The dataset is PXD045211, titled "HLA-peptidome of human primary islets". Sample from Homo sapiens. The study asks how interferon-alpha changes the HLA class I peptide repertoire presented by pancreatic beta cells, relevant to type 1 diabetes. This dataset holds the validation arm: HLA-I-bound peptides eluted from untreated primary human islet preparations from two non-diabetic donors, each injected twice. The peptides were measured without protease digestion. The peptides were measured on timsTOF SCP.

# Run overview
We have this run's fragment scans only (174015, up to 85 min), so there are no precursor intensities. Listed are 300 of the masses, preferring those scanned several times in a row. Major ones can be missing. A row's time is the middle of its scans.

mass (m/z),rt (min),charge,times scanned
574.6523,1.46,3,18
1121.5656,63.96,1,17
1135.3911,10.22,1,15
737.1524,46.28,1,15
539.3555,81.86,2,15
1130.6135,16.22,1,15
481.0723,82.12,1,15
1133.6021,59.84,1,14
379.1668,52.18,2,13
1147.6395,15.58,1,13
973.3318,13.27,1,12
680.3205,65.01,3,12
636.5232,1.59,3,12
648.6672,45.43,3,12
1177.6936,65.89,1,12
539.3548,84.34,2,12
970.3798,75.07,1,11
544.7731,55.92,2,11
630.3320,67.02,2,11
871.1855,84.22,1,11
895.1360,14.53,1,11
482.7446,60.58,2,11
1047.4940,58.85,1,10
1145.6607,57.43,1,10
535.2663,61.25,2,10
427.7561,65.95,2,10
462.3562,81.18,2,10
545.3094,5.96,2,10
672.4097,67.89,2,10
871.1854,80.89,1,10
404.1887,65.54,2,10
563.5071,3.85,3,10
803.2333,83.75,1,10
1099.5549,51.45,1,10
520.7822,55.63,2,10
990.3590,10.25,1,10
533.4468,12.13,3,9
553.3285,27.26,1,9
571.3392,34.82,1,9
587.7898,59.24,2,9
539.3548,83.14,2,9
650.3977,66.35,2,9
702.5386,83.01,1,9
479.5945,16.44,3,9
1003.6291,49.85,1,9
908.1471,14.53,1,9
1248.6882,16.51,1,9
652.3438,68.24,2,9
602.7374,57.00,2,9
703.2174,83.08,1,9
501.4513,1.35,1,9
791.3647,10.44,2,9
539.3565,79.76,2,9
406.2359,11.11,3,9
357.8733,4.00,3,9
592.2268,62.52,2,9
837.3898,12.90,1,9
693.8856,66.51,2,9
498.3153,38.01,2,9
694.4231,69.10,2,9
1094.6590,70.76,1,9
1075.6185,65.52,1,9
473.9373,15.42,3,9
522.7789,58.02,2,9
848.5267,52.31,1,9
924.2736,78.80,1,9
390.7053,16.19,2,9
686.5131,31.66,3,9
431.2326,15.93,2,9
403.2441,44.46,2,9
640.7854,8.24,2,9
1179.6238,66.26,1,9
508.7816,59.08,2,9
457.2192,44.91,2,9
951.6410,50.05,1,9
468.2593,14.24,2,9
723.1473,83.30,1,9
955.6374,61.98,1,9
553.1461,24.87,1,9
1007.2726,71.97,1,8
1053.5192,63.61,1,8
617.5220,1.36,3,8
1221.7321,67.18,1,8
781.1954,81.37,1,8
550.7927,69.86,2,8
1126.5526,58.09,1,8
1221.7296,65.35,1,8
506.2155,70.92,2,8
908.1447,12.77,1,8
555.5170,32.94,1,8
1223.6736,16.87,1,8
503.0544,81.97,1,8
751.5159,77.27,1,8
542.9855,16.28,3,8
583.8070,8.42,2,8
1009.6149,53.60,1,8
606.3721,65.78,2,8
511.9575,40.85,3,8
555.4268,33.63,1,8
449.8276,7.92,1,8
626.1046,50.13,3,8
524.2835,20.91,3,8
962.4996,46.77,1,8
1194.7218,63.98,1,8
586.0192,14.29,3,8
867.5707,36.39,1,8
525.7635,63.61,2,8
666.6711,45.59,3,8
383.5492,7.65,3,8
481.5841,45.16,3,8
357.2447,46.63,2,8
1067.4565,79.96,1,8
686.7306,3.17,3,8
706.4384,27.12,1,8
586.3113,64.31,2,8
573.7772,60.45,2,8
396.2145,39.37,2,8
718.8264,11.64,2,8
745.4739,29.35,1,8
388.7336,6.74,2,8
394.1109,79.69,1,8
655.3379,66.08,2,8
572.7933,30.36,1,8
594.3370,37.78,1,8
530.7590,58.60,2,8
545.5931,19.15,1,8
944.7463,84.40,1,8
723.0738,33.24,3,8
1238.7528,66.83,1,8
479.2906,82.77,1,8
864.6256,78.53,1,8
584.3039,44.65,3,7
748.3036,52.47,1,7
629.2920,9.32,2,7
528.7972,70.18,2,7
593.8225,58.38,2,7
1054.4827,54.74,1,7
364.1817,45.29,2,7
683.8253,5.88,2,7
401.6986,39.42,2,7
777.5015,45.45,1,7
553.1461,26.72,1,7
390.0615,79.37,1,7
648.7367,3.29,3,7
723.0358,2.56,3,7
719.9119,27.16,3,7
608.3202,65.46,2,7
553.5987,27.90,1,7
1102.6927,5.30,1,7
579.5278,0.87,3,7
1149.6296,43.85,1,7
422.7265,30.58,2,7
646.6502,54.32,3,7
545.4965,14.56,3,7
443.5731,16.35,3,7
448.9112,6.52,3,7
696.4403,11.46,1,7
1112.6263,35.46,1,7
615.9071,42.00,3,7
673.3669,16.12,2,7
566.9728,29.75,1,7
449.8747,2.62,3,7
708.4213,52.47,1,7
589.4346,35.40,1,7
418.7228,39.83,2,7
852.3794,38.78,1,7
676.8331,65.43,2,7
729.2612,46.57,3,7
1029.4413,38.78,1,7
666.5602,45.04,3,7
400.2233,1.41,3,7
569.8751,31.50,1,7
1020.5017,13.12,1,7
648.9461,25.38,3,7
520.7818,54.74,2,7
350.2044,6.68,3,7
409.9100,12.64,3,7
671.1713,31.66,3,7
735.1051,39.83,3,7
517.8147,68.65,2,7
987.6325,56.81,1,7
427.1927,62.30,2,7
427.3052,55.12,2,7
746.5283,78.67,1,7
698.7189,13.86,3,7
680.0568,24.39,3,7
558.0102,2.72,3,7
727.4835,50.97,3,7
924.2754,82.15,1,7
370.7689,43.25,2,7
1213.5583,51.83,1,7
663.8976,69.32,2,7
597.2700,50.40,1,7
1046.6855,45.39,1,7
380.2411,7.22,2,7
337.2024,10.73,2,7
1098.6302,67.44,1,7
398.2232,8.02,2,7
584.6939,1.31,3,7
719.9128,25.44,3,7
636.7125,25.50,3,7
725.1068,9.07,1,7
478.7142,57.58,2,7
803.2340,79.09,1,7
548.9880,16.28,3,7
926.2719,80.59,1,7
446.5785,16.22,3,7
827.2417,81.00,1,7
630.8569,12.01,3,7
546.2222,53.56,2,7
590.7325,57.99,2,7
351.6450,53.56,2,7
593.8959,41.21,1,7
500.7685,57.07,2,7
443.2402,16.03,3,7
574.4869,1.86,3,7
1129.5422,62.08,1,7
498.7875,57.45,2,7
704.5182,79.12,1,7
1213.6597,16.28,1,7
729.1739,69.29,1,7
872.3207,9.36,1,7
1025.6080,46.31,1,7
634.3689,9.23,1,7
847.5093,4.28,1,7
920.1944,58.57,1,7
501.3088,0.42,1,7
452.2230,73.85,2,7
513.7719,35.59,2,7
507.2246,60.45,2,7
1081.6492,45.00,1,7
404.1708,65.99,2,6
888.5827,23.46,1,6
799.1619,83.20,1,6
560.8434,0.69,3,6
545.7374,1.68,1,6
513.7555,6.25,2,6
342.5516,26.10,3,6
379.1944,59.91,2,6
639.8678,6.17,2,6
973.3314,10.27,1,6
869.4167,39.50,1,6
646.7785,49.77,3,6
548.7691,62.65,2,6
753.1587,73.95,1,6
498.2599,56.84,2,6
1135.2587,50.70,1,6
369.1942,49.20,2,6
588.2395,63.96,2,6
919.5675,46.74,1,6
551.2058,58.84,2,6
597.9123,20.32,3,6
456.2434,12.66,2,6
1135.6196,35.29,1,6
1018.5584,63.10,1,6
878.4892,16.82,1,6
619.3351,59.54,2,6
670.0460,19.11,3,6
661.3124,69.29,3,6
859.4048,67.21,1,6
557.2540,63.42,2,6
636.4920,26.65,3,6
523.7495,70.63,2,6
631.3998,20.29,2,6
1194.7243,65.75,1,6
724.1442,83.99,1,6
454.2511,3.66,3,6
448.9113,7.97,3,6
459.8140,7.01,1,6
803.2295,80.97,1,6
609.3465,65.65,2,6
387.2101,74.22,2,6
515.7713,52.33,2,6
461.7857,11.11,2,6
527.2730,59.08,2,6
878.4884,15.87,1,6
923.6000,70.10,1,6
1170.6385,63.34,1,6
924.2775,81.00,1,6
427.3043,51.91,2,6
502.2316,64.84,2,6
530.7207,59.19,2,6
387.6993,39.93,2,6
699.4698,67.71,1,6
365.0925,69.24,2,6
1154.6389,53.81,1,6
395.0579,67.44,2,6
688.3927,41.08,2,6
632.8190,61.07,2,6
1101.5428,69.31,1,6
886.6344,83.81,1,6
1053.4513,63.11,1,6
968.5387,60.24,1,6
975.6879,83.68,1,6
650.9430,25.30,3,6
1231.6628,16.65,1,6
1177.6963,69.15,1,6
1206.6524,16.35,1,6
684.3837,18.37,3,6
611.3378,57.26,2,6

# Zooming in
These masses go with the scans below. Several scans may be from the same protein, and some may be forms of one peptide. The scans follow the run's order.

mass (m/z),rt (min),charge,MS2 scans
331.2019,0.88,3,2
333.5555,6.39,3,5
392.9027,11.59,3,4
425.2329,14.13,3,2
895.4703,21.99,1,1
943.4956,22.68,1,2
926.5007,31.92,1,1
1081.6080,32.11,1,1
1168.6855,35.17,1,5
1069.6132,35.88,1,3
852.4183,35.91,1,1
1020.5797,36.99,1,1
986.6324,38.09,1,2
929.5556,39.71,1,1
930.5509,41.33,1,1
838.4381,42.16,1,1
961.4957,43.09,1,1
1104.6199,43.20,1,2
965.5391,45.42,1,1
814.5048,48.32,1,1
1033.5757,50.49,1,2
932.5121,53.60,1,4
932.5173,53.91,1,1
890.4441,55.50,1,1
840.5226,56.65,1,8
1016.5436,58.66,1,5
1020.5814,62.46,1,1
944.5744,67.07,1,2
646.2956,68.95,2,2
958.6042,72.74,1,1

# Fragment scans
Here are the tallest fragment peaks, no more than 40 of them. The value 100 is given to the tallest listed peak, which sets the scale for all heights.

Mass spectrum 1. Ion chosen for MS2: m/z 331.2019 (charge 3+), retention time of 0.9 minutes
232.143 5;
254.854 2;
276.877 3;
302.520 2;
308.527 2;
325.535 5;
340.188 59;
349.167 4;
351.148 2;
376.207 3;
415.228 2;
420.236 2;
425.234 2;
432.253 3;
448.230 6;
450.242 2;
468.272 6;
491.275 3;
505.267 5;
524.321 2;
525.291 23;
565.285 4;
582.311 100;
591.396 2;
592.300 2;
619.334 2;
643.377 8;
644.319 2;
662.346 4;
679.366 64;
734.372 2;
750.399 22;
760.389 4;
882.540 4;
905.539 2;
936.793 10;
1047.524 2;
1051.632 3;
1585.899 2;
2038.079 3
Likeliest peptide: KLAPGGHVGR
Chance of being right: 99%
Ions assigned:
| m/z | ion |
|---|---|
| 582.31 | y6 |
| 679.37 | y7 |
| 340.19 | y7++ |
| 525.29 | y5 |
| 750.40 | y8 |
| 643.38 | b7-H2O |
| 448.23 | PGGHV internal |
| 468.27 | y4 |
| 232.14 | y2 |
| 565.29 | y6-NH3 |
| 662.35 | y7-NH3 |
| 349.17 | PGGH internal |
| 432.25 | y9++ |
| 524.32 | b6 |

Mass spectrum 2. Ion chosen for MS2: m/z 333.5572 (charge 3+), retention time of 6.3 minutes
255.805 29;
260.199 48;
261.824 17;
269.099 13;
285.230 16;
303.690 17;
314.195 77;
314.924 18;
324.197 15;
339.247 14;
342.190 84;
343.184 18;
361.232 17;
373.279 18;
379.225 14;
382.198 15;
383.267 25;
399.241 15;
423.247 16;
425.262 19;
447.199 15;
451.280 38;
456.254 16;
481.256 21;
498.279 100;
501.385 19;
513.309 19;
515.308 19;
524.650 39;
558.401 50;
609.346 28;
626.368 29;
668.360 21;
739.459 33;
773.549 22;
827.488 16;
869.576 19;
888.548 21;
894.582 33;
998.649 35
Likeliest peptide: RANVGKLLK
Chance of being right: 99%
Ions assigned:
| m/z | ion |
|---|---|
| 498.28 | b5 |
| 342.19 | b3 |
| 314.20 | a3 |
| 558.40 | y5 |
| 260.20 | y2 |
| 998.65 | prec |
| 739.46 | b7 |
| 626.37 | b6 |
| 609.35 | b6-NH3 |
| 481.26 | b5-NH3 |
| 501.39 | y4 |
| 373.28 | y3 |
| 361.23 | b7-H2O++ |
| 423.25 | b4-H2O |
| 399.24 | NVGK internal |

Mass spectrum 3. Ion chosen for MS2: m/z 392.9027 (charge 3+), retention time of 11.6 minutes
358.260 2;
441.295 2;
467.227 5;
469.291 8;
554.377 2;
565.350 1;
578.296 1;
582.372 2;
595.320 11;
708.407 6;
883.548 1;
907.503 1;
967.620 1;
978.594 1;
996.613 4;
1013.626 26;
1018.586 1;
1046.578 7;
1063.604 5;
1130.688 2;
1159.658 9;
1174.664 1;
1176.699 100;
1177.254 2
Likeliest peptide: IRAQLKREY
Chance of being right: 99%
Ions assigned:
| m/z | ion |
|---|---|
| 1176.70 | prec |
| 595.32 | y4 |
| 469.29 | b4 |
| 1046.58 | y8-NH3 |
| 708.41 | y5 |
| 467.23 | y3 |
| 1063.60 | y8 |
| 582.37 | b5 |
| 441.30 | a4 |
| 554.38 | a5 |
| 978.59 | b8-NH3 |
| 907.50 | y7 |
| 578.30 | y4-NH3 |
| 565.35 | b5-NH3 |

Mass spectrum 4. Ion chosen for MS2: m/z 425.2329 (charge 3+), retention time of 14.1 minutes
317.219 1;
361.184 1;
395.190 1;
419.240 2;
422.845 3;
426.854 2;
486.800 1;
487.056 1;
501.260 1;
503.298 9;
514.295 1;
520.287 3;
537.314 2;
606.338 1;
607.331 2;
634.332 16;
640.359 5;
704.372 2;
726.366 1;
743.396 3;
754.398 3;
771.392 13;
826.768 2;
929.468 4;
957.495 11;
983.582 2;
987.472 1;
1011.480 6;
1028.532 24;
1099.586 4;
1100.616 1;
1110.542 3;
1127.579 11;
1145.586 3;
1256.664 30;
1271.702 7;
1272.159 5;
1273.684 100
Likeliest peptide: RVYTNHWAVK
Chance of being right: 99%
Ions assigned:
| m/z | ion |
|---|---|
| 1273.68 | prec |
| 634.33 | b5 |
| 771.39 | b6 |
| 1127.58 | b9 |
| 503.30 | y4 |
| 1011.48 | b8-NH3 |
| 640.36 | y5 |
| 1099.59 | a9 |
| 520.29 | b4 |
| 1110.54 | b9-NH3 |
| 743.40 | a6 |
| 754.40 | y6 |
| 419.24 | b3 |
| 317.22 | y3 |
| 606.34 | a5 |
| 395.19 | HWA internal |

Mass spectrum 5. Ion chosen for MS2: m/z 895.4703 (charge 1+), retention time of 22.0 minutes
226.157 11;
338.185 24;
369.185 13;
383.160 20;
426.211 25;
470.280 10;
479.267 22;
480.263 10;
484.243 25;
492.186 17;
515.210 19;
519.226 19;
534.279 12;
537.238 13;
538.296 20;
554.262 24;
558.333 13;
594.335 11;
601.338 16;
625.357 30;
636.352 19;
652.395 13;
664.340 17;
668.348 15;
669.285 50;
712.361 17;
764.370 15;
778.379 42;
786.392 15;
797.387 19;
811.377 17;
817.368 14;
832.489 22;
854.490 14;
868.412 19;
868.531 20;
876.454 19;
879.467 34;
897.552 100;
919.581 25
Likeliest peptide: ILDAGGHNV
Chance of being right: 99%
Ions assigned:
| m/z | ion |
|---|---|
| 669.29 | y7 |
| 778.38 | b8 |
| 426.21 | y4 |
| 554.26 | y6 |
| 664.34 | b7 |
| 764.37 | y8-H2O |
| 537.24 | y6-NH3 |
| 369.19 | y3 |

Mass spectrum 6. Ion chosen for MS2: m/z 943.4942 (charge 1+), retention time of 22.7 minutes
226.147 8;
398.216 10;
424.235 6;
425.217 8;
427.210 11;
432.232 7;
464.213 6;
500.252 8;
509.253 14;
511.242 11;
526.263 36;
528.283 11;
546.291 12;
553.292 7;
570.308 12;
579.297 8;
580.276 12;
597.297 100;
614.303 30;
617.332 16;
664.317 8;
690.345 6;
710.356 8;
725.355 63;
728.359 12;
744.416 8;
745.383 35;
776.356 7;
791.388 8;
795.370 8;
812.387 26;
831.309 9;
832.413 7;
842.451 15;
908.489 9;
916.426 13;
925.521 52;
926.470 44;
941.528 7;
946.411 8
Likeliest peptide: TPQAQAQSL
Chance of being right: 99%
Ions assigned:
| m/z | ion |
|---|---|
| 597.30 | b6 |
| 725.36 | b7 |
| 926.47 | prec-NH3 |
| 526.26 | b5 |
| 745.38 | y7 |
| 812.39 | b8 |
| 617.33 | y6 |
| 842.45 | y8 |
| 509.25 | b5-NH3 |
| 580.28 | b6-NH3 |
| 728.36 | y7-NH3 |
| 546.29 | y5 |
| 528.28 | y5-H2O |
| 398.22 | b4 |
| 795.37 | b8-NH3 |
| 579.30 | b6-H2O |
| 425.22 | PQAQ internal |

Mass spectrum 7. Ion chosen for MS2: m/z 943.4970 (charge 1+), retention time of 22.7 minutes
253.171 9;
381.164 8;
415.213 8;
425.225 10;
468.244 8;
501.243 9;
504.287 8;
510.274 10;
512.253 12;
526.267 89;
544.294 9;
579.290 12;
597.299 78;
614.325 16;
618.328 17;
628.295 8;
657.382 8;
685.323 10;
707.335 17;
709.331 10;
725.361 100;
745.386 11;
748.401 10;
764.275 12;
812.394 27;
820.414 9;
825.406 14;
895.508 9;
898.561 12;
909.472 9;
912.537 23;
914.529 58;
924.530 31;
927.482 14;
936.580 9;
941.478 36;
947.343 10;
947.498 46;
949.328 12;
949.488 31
The same precursor as scan 6 and at about the same time. Recurring here: that scan's b5, b6, b7, b8 and y7.
Likeliest peptide: TPQAQAQSL
Chance of being right: 99%
Ions assigned:
| m/z | ion |
|---|---|
| 725.36 | b7 |
| 526.27 | b5 |
| 597.30 | b6 |
| 812.39 | b8 |
| 825.41 | y8-NH3 |
| 579.29 | b6-H2O |
| 745.39 | y7 |

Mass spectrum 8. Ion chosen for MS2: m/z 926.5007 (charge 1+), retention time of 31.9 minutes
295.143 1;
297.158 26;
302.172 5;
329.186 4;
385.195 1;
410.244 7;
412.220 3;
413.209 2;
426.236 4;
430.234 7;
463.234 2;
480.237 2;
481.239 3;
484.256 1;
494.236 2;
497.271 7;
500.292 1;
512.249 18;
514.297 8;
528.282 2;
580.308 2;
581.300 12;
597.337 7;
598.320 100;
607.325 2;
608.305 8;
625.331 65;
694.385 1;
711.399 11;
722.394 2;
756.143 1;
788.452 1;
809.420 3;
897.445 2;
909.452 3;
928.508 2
Likeliest peptide: SQIPAQPSV
Chance of being right: 99%
Ions assigned:
| m/z | ion |
|---|---|
| 598.32 | y6 |
| 625.33 | b6 |
| 297.16 | PAQ internal |
| 581.30 | y6-NH3 |
| 711.40 | y7 |
| 608.31 | b6-NH3 |
| 597.34 | a6 |
| 430.23 | y4 |
| 497.27 | b5 |
| 410.24 | QIPA internal |
| 302.17 | y3 |
| 329.19 | b3 |
| 426.24 | b4 |
| 481.24 | PAQPS internal |
| 412.22 | y4-H2O |
| 909.45 | prec-NH3 |
| 809.42 | b8 |
| 607.33 | b6-H2O |
| 722.39 | b7 |
| 580.31 | y6-H2O |
| 480.24 | b5-NH3 |
| 413.21 | y4-NH3 |
| 694.39 | y7-NH3 |

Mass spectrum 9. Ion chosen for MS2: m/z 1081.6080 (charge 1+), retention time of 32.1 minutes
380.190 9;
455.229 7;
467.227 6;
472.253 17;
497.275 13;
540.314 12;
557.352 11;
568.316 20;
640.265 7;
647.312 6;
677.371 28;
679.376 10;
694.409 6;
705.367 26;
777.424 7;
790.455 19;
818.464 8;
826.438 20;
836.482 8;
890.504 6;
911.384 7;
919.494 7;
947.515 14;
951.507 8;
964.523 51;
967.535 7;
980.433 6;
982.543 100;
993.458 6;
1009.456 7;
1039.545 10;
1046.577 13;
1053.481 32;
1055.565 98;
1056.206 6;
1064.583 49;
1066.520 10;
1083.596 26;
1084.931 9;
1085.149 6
Likeliest peptide: RVSELHLEV
Chance of being right: 99%
Ions assigned:
| m/z | ion |
|---|---|
| 964.52 | b8 |
| 1064.58 | prec-NH3 |
| 705.37 | b6-NH3 |
| 568.32 | b5-NH3 |
| 826.44 | y7 |
| 472.25 | b4 |
| 947.52 | b8-NH3 |
| 497.28 | y4 |
| 380.19 | ELH internal |
| 818.46 | b7-NH3 |
| 455.23 | b4-NH3 |
| 467.23 | SELH internal |

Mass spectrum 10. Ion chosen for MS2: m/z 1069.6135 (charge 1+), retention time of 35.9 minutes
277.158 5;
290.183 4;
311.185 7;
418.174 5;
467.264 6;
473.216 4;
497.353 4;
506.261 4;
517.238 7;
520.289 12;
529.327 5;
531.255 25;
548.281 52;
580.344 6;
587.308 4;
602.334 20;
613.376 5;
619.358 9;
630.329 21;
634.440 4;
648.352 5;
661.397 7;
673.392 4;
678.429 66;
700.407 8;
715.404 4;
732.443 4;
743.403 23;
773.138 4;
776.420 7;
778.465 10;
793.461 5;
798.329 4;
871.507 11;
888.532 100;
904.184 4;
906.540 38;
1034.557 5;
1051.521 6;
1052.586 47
Likeliest peptide: LYDRVLKY
Chance of being right: 99%
Ions assigned:
| m/z | ion |
|---|---|
| 888.53 | b7 |
| 678.43 | y5 |
| 548.28 | b4 |
| 1052.59 | prec-NH3 |
| 531.26 | b4-NH3 |
| 743.40 | b6-NH3 |
| 630.33 | b5-NH3 |
| 520.29 | a4 |
| 871.51 | b7-NH3 |
| 661.40 | y5-NH3 |
| 776.42 | y6-NH3 |
| 277.16 | b2 |
| 793.46 | y6 |
| 497.35 | RVLK internal |

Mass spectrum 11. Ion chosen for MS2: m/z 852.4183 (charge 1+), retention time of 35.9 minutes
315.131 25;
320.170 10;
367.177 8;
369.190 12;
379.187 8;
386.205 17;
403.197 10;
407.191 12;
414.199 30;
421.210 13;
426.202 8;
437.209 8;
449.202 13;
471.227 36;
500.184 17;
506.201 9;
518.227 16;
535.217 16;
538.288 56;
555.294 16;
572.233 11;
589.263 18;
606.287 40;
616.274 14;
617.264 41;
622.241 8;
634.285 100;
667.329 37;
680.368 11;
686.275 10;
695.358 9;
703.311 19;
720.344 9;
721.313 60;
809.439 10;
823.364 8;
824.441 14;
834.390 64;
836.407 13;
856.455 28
Likeliest peptide: GQEVGYSI
Chance of being right: 99%
Ions assigned:
| m/z | ion |
|---|---|
| 634.29 | b6 |
| 834.39 | prec-H2O |
| 721.31 | b7 |
| 538.29 | y5 |
| 617.26 | b6-NH3 |
| 606.29 | a6 |
| 667.33 | y6 |
| 471.23 | b5 |
| 414.20 | b4 |
| 315.13 | b3 |
| 703.31 | b7-H2O |
| 386.21 | a4 |
| 616.27 | b6-H2O |
| 449.20 | EVGY internal |
| 421.21 | y4-H2O |
| 407.19 | VGYS internal |

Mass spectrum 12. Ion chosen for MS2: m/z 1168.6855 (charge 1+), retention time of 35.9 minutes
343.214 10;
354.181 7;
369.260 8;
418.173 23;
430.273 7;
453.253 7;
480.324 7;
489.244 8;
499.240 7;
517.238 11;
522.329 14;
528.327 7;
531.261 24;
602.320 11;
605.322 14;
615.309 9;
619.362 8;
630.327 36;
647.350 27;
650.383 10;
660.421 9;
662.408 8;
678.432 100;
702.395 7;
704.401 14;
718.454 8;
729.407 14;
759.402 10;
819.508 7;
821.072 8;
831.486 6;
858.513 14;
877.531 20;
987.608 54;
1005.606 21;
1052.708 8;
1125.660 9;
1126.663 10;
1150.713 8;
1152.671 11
Against scan 10, the neutral mass is about 99.07 Da heavier. Shared peaks include that scan's y5. Shifted by that mass: scan 10's b4 to 647.35 (b5 here), b7 to 987.61 (b8 here).
Likeliest peptide: VLYDRVLKY
Chance of being right: 90%
Ions assigned:
| m/z | ion |
|---|---|
| 678.43 | y5 |
| 987.61 | b8 |
| 630.33 | b5-NH3 |
| 647.35 | b5 |
| 522.33 | y4 |
| 729.41 | b6-NH3 |
| 369.26 | RVL internal |
| 619.36 | a5 |

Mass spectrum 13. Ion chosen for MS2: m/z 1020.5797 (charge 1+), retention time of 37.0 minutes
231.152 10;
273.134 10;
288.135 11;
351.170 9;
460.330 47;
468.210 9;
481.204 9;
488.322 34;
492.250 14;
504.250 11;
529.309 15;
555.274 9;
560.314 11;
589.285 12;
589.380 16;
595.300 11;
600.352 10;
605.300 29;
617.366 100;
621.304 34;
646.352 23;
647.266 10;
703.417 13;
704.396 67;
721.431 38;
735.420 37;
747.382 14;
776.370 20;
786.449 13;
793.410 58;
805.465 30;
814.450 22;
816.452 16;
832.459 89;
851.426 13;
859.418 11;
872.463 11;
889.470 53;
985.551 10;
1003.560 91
Likeliest peptide: KVFLESQGI
Chance of being right: 99%
Ions assigned:
| m/z | ion |
|---|---|
| 617.37 | b5 |
| 1003.56 | prec-NH3 |
| 832.46 | b7 |
| 704.40 | b6 |
| 793.41 | y7 |
| 889.47 | b8 |
| 460.33 | a4 |
| 488.32 | b4 |
| 646.35 | y6 |
| 814.45 | b7-H2O |
| 776.37 | y7-NH3 |
| 589.38 | a5 |
| 872.46 | b8-NH3 |

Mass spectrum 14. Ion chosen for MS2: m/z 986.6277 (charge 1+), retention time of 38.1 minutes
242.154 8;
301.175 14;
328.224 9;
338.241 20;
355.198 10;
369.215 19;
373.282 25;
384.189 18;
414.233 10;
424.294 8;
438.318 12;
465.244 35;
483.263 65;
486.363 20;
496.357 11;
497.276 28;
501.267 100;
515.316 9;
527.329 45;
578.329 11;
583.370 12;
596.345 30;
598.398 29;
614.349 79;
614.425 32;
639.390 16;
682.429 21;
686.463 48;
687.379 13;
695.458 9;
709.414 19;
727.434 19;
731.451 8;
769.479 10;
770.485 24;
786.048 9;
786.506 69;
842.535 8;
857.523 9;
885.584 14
Likeliest peptide: TVTAQILLK
Chance of being right: 99%
Ions assigned:
| m/z | ion |
|---|---|
| 501.27 | b5 |
| 614.35 | b6 |
| 786.51 | y7 |
| 483.26 | b5-H2O |
| 614.43 | y5 |
| 596.35 | b6-H2O |
| 373.28 | y3 |
| 486.36 | y4 |
| 709.41 | b7-H2O |
| 727.43 | b7 |
| 885.58 | y8 |
| 769.48 | y7-NH3 |
| 414.23 | TAQI internal |
| 355.20 | b4-H2O |
| 242.15 | QI internal |

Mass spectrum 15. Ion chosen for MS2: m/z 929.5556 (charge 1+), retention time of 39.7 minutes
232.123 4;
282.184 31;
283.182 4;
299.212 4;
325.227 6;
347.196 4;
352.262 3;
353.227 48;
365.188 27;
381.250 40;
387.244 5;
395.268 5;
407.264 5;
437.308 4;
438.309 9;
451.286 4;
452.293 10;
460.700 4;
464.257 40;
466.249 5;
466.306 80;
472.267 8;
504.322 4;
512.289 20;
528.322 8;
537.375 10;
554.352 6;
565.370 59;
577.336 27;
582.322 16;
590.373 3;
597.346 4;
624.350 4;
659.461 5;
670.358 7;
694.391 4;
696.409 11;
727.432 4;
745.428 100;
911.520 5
Likeliest peptide: ALPALVMSK
Chance of being right: 99%
Ions assigned:
| m/z | ion |
|---|---|
| 745.43 | y7 |
| 466.31 | b5 |
| 565.37 | b6 |
| 353.23 | b4 |
| 464.26 | y4 |
| 381.25 | PALV internal |
| 282.18 | b3 |
| 365.19 | y3 |
| 577.34 | y5 |
| 512.29 | PALVM internal |
| 696.41 | b7 |
| 537.38 | a6 |
| 438.31 | a5 |
| 325.23 | a4 |
| 395.27 | LPAL internal |
| 911.52 | prec-H2O |
| 283.18 | b3 M+1 |
| 727.43 | y7-H2O |

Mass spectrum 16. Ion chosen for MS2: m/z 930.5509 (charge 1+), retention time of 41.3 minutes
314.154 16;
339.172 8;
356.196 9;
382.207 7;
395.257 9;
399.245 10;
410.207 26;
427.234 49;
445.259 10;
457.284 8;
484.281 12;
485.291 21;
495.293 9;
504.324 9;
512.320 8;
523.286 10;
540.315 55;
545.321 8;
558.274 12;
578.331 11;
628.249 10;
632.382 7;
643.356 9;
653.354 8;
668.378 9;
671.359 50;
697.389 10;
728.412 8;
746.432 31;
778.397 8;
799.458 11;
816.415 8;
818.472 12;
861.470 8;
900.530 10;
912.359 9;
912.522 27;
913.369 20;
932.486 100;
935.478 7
Likeliest peptide: ALNGAIMKI
Chance of being right: 75%
Close rivals: LAQNLMLK (confidence 20%)
Another sequence also explains some of the peaks.
Ions assigned, assuming the first:
| m/z | ion |
|---|---|
| 540.32 | b6 |
| 671.36 | b7 |
| 427.23 | b5 |
| 746.43 | y7 |
| 410.21 | b5-NH3 |
| 799.46 | b8 |
| 523.29 | b6-NH3 |
| 356.20 | b4 |
| 504.32 | y4 |
| 643.36 | a7 |
| 653.35 | b7-H2O |
| 512.32 | a6 |
| 339.17 | b4-NH3 |
| 632.38 | y6 |

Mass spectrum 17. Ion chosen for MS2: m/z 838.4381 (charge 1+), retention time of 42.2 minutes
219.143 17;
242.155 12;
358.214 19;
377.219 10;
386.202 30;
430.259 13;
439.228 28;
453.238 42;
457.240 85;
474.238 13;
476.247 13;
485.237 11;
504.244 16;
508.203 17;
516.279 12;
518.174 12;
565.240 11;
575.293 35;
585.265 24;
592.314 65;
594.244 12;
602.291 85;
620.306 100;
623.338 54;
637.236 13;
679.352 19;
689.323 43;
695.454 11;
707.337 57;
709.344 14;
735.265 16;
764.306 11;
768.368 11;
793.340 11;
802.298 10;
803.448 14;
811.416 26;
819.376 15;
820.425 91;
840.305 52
Likeliest peptide: SQGIAYSI
Chance of being right: 99%
Ions assigned:
| m/z | ion |
|---|---|
| 620.31 | b6 |
| 820.43 | prec-H2O |
| 457.24 | b5 |
| 602.29 | b6-H2O |
| 592.31 | a6 |
| 707.34 | b7 |
| 623.34 | y6 |
| 689.32 | b7-H2O |
| 453.24 | y4 |
| 386.20 | b4 |
| 439.23 | b5-H2O |
| 358.21 | a4 |

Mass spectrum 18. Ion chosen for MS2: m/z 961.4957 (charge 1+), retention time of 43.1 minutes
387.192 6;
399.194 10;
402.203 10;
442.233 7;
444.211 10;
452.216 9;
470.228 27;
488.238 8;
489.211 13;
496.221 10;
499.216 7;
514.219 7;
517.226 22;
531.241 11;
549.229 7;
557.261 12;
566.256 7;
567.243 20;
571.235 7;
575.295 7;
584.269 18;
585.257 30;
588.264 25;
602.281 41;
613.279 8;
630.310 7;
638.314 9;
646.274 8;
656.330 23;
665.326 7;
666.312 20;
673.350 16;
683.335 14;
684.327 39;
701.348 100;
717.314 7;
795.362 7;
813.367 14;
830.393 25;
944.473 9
Likeliest peptide: ALDSTNVEL
Chance of being right: 95%
Ions assigned:
| m/z | ion |
|---|---|
| 701.35 | b7 |
| 602.28 | b6 |
| 684.33 | b7-NH3 |
| 585.26 | b6-NH3 |
| 470.23 | b5-H2O |
| 830.39 | b8 |
| 584.27 | b6-H2O |
| 673.35 | a7 |
| 683.34 | b7-H2O |
| 813.37 | b8-NH3 |
| 444.21 | TNVE internal |
| 402.20 | STNV internal |
| 944.47 | prec-NH3 |
| 488.24 | b5 |
| 387.19 | b4 |

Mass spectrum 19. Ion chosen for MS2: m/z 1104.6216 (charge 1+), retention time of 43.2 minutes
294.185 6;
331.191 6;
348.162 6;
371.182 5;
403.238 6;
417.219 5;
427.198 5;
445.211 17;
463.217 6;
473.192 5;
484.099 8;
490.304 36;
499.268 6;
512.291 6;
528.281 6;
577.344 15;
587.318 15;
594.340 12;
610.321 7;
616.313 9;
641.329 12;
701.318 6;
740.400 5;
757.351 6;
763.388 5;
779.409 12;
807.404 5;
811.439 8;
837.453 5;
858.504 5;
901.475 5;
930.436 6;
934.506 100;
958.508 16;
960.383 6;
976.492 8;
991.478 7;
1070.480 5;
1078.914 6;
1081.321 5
Likeliest peptide: GLPPYSPVFK
Chance of being right: 99%
Ions assigned:
| m/z | ion |
|---|---|
| 934.51 | y8 |
| 490.30 | y4 |
| 445.21 | PPYS internal |
| 958.51 | b9 |
| 641.33 | PPYSPV internal |
| 811.44 | b8 |
| 528.28 | b5 |
| 294.19 | y2 |
| 348.16 | PYS internal |
| 740.40 | y6 |
| 837.45 | y7 |

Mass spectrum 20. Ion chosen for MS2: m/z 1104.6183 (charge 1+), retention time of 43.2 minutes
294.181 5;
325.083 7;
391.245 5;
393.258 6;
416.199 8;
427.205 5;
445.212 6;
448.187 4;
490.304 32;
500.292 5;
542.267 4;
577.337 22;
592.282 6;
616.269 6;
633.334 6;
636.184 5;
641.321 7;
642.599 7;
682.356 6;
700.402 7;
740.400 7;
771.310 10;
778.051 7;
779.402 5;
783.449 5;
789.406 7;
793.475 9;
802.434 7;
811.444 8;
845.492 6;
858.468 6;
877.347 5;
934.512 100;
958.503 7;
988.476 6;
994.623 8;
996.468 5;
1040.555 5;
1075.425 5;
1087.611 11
Same precursor as scan 19 and at about the same time. Shared peaks include scan 19's b8, b9, y2, y4, y6 and y8.
Likeliest peptide: GLPPYSPVFK
Chance of being right: 99%
Ions assigned:
| m/z | ion |
|---|---|
| 934.51 | y8 |
| 490.30 | y4 |
| 577.34 | y5 |
| 1087.61 | prec-NH3 |
| 811.44 | b8 |
| 740.40 | y6 |
| 958.50 | b9 |
| 445.21 | PPYS internal |
| 393.26 | y3 |
| 783.45 | a8 |
| 294.18 | y2 |
| 542.27 | PPYSP internal |

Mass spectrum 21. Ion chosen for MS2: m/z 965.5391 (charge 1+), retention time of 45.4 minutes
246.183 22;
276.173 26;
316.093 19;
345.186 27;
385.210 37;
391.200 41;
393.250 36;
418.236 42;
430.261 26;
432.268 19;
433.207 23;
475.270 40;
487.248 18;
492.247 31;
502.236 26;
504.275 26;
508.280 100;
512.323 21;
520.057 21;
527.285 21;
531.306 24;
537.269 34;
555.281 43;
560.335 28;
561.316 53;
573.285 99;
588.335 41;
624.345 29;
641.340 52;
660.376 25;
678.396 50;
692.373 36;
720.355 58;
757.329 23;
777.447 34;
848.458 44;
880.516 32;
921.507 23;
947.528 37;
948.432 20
Likeliest peptide: STVGIDFKV
Chance of being right: 98%
Ions assigned:
| m/z | ion |
|---|---|
| 508.28 | y4 |
| 573.29 | b6 |
| 720.36 | b7 |
| 678.40 | y6 |
| 848.46 | b8 |
| 555.28 | b6-H2O |
| 391.20 | DFK internal |
| 385.21 | VGID internal |
| 947.53 | prec-H2O |
| 692.37 | a7 |
| 393.25 | y3 |
| 777.45 | y7 |
| 345.19 | b4 |
| 276.17 | FK internal |
| 660.38 | y6-H2O |
| 433.21 | GIDF internal |
| 246.18 | y2 |

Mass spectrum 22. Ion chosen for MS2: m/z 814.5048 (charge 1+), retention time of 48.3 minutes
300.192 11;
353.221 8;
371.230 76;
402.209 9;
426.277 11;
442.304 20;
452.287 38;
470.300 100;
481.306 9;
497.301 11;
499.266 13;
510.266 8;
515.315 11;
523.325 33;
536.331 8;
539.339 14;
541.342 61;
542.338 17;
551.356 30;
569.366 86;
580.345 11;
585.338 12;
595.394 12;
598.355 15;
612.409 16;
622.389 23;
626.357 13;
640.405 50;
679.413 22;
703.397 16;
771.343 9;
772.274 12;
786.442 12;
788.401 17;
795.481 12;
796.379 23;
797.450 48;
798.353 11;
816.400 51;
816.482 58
Likeliest peptide: TVVAVVAGV
Chance of being right: 99%
Ions assigned:
| m/z | ion |
|---|---|
| 470.30 | b5 |
| 569.37 | b6 |
| 371.23 | b4 |
| 640.41 | b7 |
| 452.29 | b5-H2O |
| 551.36 | b6-H2O |
| 622.39 | b7-H2O |
| 679.41 | b8-H2O |
| 442.30 | a5 |
| 612.41 | a7 |
| 300.19 | b3 |
| 515.32 | y6 |
| 353.22 | b4-H2O |

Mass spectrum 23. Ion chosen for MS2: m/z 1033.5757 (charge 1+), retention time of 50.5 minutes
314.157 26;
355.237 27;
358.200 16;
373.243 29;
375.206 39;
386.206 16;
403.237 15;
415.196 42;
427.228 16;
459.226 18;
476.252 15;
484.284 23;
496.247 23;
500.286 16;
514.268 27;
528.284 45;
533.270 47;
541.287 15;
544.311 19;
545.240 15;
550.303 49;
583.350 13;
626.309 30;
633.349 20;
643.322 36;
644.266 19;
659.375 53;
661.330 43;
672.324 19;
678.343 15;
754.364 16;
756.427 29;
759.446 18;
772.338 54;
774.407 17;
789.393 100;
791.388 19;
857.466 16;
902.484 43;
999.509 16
Likeliest peptide: FQVTGQQII
Chance of being right: 99%
Ions assigned:
| m/z | ion |
|---|---|
| 789.39 | b7 |
| 659.38 | y6 |
| 533.27 | b5 |
| 902.48 | b8 |
| 661.33 | b6 |
| 415.20 | TGQQ internal |
| 375.21 | b3 |
| 643.32 | b6-H2O |
| 373.24 | y3 |
| 355.24 | y3-H2O |
| 484.28 | y4-NH3 |
| 459.23 | b4-NH3 |
| 427.23 | GQQI internal |
| 386.21 | QVTG internal |
| 476.25 | b4 |
| 541.29 | y5-NH3 |

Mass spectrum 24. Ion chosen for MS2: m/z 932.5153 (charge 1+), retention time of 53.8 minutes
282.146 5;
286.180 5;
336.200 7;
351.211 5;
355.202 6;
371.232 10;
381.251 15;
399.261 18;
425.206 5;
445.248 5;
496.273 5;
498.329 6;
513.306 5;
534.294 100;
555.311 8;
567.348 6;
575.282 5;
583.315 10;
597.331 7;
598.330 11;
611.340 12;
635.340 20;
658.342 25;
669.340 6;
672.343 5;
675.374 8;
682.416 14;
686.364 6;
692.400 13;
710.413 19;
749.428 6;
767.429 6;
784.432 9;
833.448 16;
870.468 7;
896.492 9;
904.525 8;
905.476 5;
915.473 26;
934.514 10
Likeliest peptide: VPTTPTLGF
Chance of being right: 99%
Ions assigned:
| m/z | ion |
|---|---|
| 534.29 | y5 |
| 915.47 | prec-NH3 |
| 635.34 | y6 |
| 710.41 | b7 |
| 833.45 | y8 |
| 682.42 | a7 |
| 692.40 | b7-H2O |
| 611.34 | PTTPTL internal |
| 336.20 | y3 |
| 597.33 | b6 |
| 749.43 | b8-H2O |
| 767.43 | b8 |
| 496.27 | b5 |

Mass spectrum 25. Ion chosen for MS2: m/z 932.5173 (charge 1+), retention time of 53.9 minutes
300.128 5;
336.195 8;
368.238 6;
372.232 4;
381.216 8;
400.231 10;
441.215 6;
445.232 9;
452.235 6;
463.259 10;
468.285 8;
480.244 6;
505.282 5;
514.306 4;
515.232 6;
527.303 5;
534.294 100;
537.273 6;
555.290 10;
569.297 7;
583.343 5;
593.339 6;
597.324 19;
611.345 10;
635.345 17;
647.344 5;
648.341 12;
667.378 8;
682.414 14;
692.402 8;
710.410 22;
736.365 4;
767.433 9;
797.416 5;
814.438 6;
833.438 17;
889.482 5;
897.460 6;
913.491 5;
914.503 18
Same precursor as scan 24 and at about the same time. The peaks in common include scan 24's b6, b7, b8, y3, y5, y6 and y8.
Likeliest peptide: VPTTPTLGF
Chance of being right: 99%
Ions assigned:
| m/z | ion |
|---|---|
| 534.29 | y5 |
| 710.41 | b7 |
| 597.32 | b6 |
| 914.50 | prec-H2O |
| 833.44 | y8 |
| 635.35 | y6 |
| 682.41 | a7 |
| 611.35 | PTTPTL internal |
| 767.43 | b8 |
| 381.22 | b4-H2O |
| 692.40 | b7-H2O |
| 336.20 | y3 |

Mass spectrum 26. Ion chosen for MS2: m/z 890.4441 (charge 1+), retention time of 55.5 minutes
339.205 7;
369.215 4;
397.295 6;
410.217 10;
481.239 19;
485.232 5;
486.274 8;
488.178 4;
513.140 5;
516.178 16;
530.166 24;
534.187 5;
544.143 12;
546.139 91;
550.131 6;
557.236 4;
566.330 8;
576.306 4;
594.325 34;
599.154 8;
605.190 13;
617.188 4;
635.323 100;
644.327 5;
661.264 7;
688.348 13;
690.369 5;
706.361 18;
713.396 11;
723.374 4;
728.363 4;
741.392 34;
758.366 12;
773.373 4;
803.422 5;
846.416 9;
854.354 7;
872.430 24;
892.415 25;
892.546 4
Likeliest peptide: SPAPGALFM
Chance of being right: 99%
Ions assigned:
| m/z | ion |
|---|---|
| 635.32 | y6 |
| 594.33 | b7 |
| 741.39 | b8 |
| 872.43 | prec-H2O |
| 481.24 | b6 |
| 706.36 | y7 |
| 713.40 | a8 |
| 486.27 | PGALF internal |
| 566.33 | a7 |
| 339.21 | PGAL internal |
| 803.42 | y8 |
| 576.31 | b7-H2O |
| 723.37 | b8-H2O |

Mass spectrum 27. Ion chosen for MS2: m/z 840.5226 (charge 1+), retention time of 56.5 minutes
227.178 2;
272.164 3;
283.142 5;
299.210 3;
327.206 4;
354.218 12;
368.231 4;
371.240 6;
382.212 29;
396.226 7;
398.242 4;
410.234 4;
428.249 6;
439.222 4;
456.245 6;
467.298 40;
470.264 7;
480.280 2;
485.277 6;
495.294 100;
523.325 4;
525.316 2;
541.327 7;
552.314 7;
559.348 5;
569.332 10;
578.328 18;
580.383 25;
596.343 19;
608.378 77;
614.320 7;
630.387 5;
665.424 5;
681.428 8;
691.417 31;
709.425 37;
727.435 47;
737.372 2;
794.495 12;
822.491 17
Likeliest peptide: IPAGGVLTL
Chance of being right: 95%
Ions assigned:
| m/z | ion |
|---|---|
| 495.29 | b6 |
| 608.38 | b7 |
| 727.44 | y8 |
| 467.30 | a6 |
| 709.43 | b8 |
| 691.42 | b8-H2O |
| 382.21 | PAGGV internal |
| 580.38 | a7 |
| 681.43 | a8 |
| 396.23 | b5 |
| 630.39 | y7 |
| 559.35 | y6 |
| 283.14 | PAGG internal |
| 368.23 | a5 |
| 327.21 | GGVL internal |

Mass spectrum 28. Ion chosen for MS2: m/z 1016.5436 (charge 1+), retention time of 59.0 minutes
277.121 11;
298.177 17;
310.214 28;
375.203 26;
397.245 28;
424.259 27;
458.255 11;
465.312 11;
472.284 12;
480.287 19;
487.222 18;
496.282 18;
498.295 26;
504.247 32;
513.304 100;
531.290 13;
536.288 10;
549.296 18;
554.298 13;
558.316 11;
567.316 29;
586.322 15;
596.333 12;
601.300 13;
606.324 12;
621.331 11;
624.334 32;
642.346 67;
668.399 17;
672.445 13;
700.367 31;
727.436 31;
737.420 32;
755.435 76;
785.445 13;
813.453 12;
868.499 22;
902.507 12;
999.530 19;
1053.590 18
Likeliest peptide: NLFEPVINA
Chance of being right: 99%
Ions assigned:
| m/z | ion |
|---|---|
| 513.30 | y5 |
| 642.35 | y6 |
| 624.33 | y6-H2O |
| 504.25 | b4 |
| 700.37 | b6 |
| 310.21 | PVI internal |
| 424.26 | PVIN internal |
| 375.20 | b3 |
| 496.28 | y5-NH3 |
| 487.22 | b4-NH3 |
| 601.30 | b5 |
| 902.51 | y8 |
| 813.45 | b7 |
| 277.12 | FE internal |

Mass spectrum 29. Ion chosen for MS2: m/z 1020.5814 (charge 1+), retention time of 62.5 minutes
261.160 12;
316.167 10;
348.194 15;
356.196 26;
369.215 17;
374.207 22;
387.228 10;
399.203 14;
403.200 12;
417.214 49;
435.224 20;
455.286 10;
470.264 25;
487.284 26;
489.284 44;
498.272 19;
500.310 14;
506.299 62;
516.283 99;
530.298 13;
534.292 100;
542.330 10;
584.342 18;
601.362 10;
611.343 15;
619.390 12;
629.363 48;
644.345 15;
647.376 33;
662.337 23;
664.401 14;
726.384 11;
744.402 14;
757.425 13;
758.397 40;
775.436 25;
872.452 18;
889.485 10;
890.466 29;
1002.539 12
Likeliest peptide: FLSSVIQNL
Chance of being right: 99%
Ions assigned:
| m/z | ion |
|---|---|
| 534.29 | b5 |
| 516.28 | b5-H2O |
| 506.30 | a5 |
| 417.21 | b4-H2O |
| 629.36 | b6-H2O |
| 647.38 | b6 |
| 356.20 | y3-H2O |
| 487.28 | y4 |
| 470.26 | y4-NH3 |
| 775.44 | b7 |
| 374.21 | y3 |
| 435.22 | b4 |
| 872.45 | b8-NH3 |
| 348.19 | b3 |
| 757.43 | b7-H2O |
| 619.39 | a6 |
| 261.16 | b2 |
| 889.49 | b8 |
| 387.23 | LSSV internal |

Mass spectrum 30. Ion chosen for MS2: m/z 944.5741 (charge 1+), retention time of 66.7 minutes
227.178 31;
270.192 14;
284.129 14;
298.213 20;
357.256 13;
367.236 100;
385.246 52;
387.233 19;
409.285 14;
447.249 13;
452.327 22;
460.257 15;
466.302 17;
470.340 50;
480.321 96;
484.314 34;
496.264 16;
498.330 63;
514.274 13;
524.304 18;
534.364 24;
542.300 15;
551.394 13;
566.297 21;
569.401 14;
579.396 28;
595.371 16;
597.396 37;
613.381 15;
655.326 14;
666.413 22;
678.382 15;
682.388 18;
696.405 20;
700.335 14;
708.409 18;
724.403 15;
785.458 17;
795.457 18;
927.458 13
Likeliest peptide: LLASIVSEL
Chance of being right: 95%
Ions assigned:
| m/z | ion |
|---|---|
| 367.24 | b4-H2O |
| 480.32 | b5-H2O |
| 498.33 | b5 |
| 385.25 | b4 |
| 470.34 | a5 |
| 597.40 | b6 |
| 227.18 | b2 |
| 579.40 | b6-H2O |
| 666.41 | b7-H2O |
| 298.21 | b3 |
| 795.46 | b8-H2O |
| 569.40 | a6 |
| 447.25 | y4 |
| 357.26 | a4 |

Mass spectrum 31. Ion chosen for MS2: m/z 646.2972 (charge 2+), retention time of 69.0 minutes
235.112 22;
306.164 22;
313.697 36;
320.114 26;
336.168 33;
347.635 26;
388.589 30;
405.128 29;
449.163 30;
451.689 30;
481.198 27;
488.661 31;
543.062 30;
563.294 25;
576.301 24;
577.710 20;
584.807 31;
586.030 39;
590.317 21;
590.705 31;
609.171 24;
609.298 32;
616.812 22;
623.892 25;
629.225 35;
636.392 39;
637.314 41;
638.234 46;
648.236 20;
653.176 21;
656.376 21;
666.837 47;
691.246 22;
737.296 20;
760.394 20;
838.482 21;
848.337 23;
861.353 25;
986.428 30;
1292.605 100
Likeliest peptide: unknown

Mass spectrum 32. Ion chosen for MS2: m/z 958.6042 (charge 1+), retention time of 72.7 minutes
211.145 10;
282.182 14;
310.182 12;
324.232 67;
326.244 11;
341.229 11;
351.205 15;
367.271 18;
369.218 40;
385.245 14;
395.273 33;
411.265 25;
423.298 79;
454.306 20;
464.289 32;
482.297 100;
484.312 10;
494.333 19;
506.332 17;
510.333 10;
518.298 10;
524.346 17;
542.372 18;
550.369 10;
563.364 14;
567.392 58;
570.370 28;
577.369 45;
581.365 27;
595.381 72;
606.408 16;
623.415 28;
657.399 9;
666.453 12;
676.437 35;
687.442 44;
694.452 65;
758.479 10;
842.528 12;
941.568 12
Likeliest peptide: SLAPIIVFV
Chance of being right: 99%
Ions assigned:
| m/z | ion |
|---|---|
| 482.30 | b5 |
| 423.30 | PIIV internal |
| 595.38 | b6 |
| 324.23 | PII internal |
| 694.45 | b7 |
| 567.39 | a6 |
| 577.37 | b6-H2O |
| 687.44 | y6 |
| 369.22 | b4 |
| 676.44 | b7-H2O |
| 464.29 | b5-H2O |
| 570.37 | PIIVF internal |
| 454.31 | a5 |
| 351.21 | b4-H2O |
| 282.18 | LAP internal |
| 666.45 | a7 |
| 941.57 | prec-NH3 |
| 326.24 | IIV internal |
| 758.48 | y7 |
| 211.15 | PI internal |

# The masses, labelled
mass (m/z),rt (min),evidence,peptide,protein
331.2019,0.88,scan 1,KLAPGGHVGR,RPL4
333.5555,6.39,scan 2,RANVGKLLK,EIF3K
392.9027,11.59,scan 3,IRAQLKREY,NDUFB4
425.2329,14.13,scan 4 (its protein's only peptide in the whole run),RVYTNHWAVK,PCSK5 (rests on one peptide)
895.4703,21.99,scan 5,ILDAGGHNV,PSMD1
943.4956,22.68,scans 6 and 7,TPQAQAQSL,PRRC2C
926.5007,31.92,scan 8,SQIPAQPSV,PRRC2C
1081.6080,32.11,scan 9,RVSELHLEV,PACSIN2
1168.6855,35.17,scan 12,VLYDRVLKY,SRP68
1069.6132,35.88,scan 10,LYDRVLKY,SRP68
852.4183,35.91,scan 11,GQEVGYSI,DHX15
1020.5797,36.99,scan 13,KVFLESQGI,CPA2
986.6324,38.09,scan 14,TVTAQILLK,EIF3K
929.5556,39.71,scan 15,ALPALVMSK,RPL4
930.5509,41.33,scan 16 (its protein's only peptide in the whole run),ALNGAIMKI (uncertain),"HPGD, if the peptide is right (rests on one peptide)"
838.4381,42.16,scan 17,SQGIAYSI,CPA2
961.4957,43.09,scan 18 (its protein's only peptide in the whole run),ALDSTNVEL,RAB25 (rests on one peptide)
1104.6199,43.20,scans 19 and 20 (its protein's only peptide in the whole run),GLPPYSPVFK,MTCH1 (rests on one peptide)
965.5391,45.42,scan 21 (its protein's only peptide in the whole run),STVGIDFKV,RAB3B (or a close relative) (rests on one peptide)
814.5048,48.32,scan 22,TVVAVVAGV,SLC1A5
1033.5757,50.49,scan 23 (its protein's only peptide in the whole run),FQVTGQQII,CTNNAL1 (rests on one peptide)
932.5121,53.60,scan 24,VPTTPTLGF,RXRA
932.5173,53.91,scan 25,VPTTPTLGF,RXRA
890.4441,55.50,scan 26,SPAPGALFM,MYCBP2
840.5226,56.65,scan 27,IPAGGVLTL,SLC1A5
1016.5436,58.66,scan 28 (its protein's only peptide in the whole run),NLFEPVINA,PPP4R3B (rests on one peptide)
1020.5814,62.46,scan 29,FLSSVIQNL,PSMD1
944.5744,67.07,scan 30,LLASIVSEL,MYCBP2
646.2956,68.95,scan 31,unknown,-
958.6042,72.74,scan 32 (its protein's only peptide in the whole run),SLAPIIVFV,CACNB3 (rests on one peptide)

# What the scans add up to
- Scans 1 and 15: 2 peptides of Large ribosomal subunit protein uL4 (RPL4, P36578). These scans cover residues 132-140 and 239-248 of its 427 residues.
- Scans 2 and 14: 2 peptides of Eukaryotic translation initiation factor 3 subunit K (EIF3K, Q9UBQ5). These scans cover residues 8-16 and 64-72 of its 218 residues.
- Scans 5 and 29: 2 peptides of 26S proteasome non-ATPase regulatory subunit 1 (PSMD1, Q99460). These scans cover residues 260-268 and 736-744 of its 953 residues.
- Scans 6, 7 and 8: 2 peptides of Protein PRRC2C (PRRC2C, Q9Y520). These scans cover residues 377-385 and 2618-2626 of its 2896 residues.
- Scans 10 and 12: 2 peptides of Signal recognition particle subunit SRP68 (SRP68, Q9UHB9). These scans cover residues 484-492 of its 627 residues.
- Scans 13 and 17: 2 peptides of Carboxypeptidase A2 (CPA2, P48052). These scans cover residues 78-90 of its 419 residues.
- Scans 22 and 27: 2 peptides of Neutral amino acid transporter B(0) (SLC1A5, Q15758). These scans cover residues 58-66 and 431-439 of its 541 residues.
- Scans 26 and 30: 2 peptides of E3 ubiquitin-protein ligase MYCBP2 (MYCBP2, O75592). These scans cover residues 31-39 and 1695-1703 of its 4678 residues.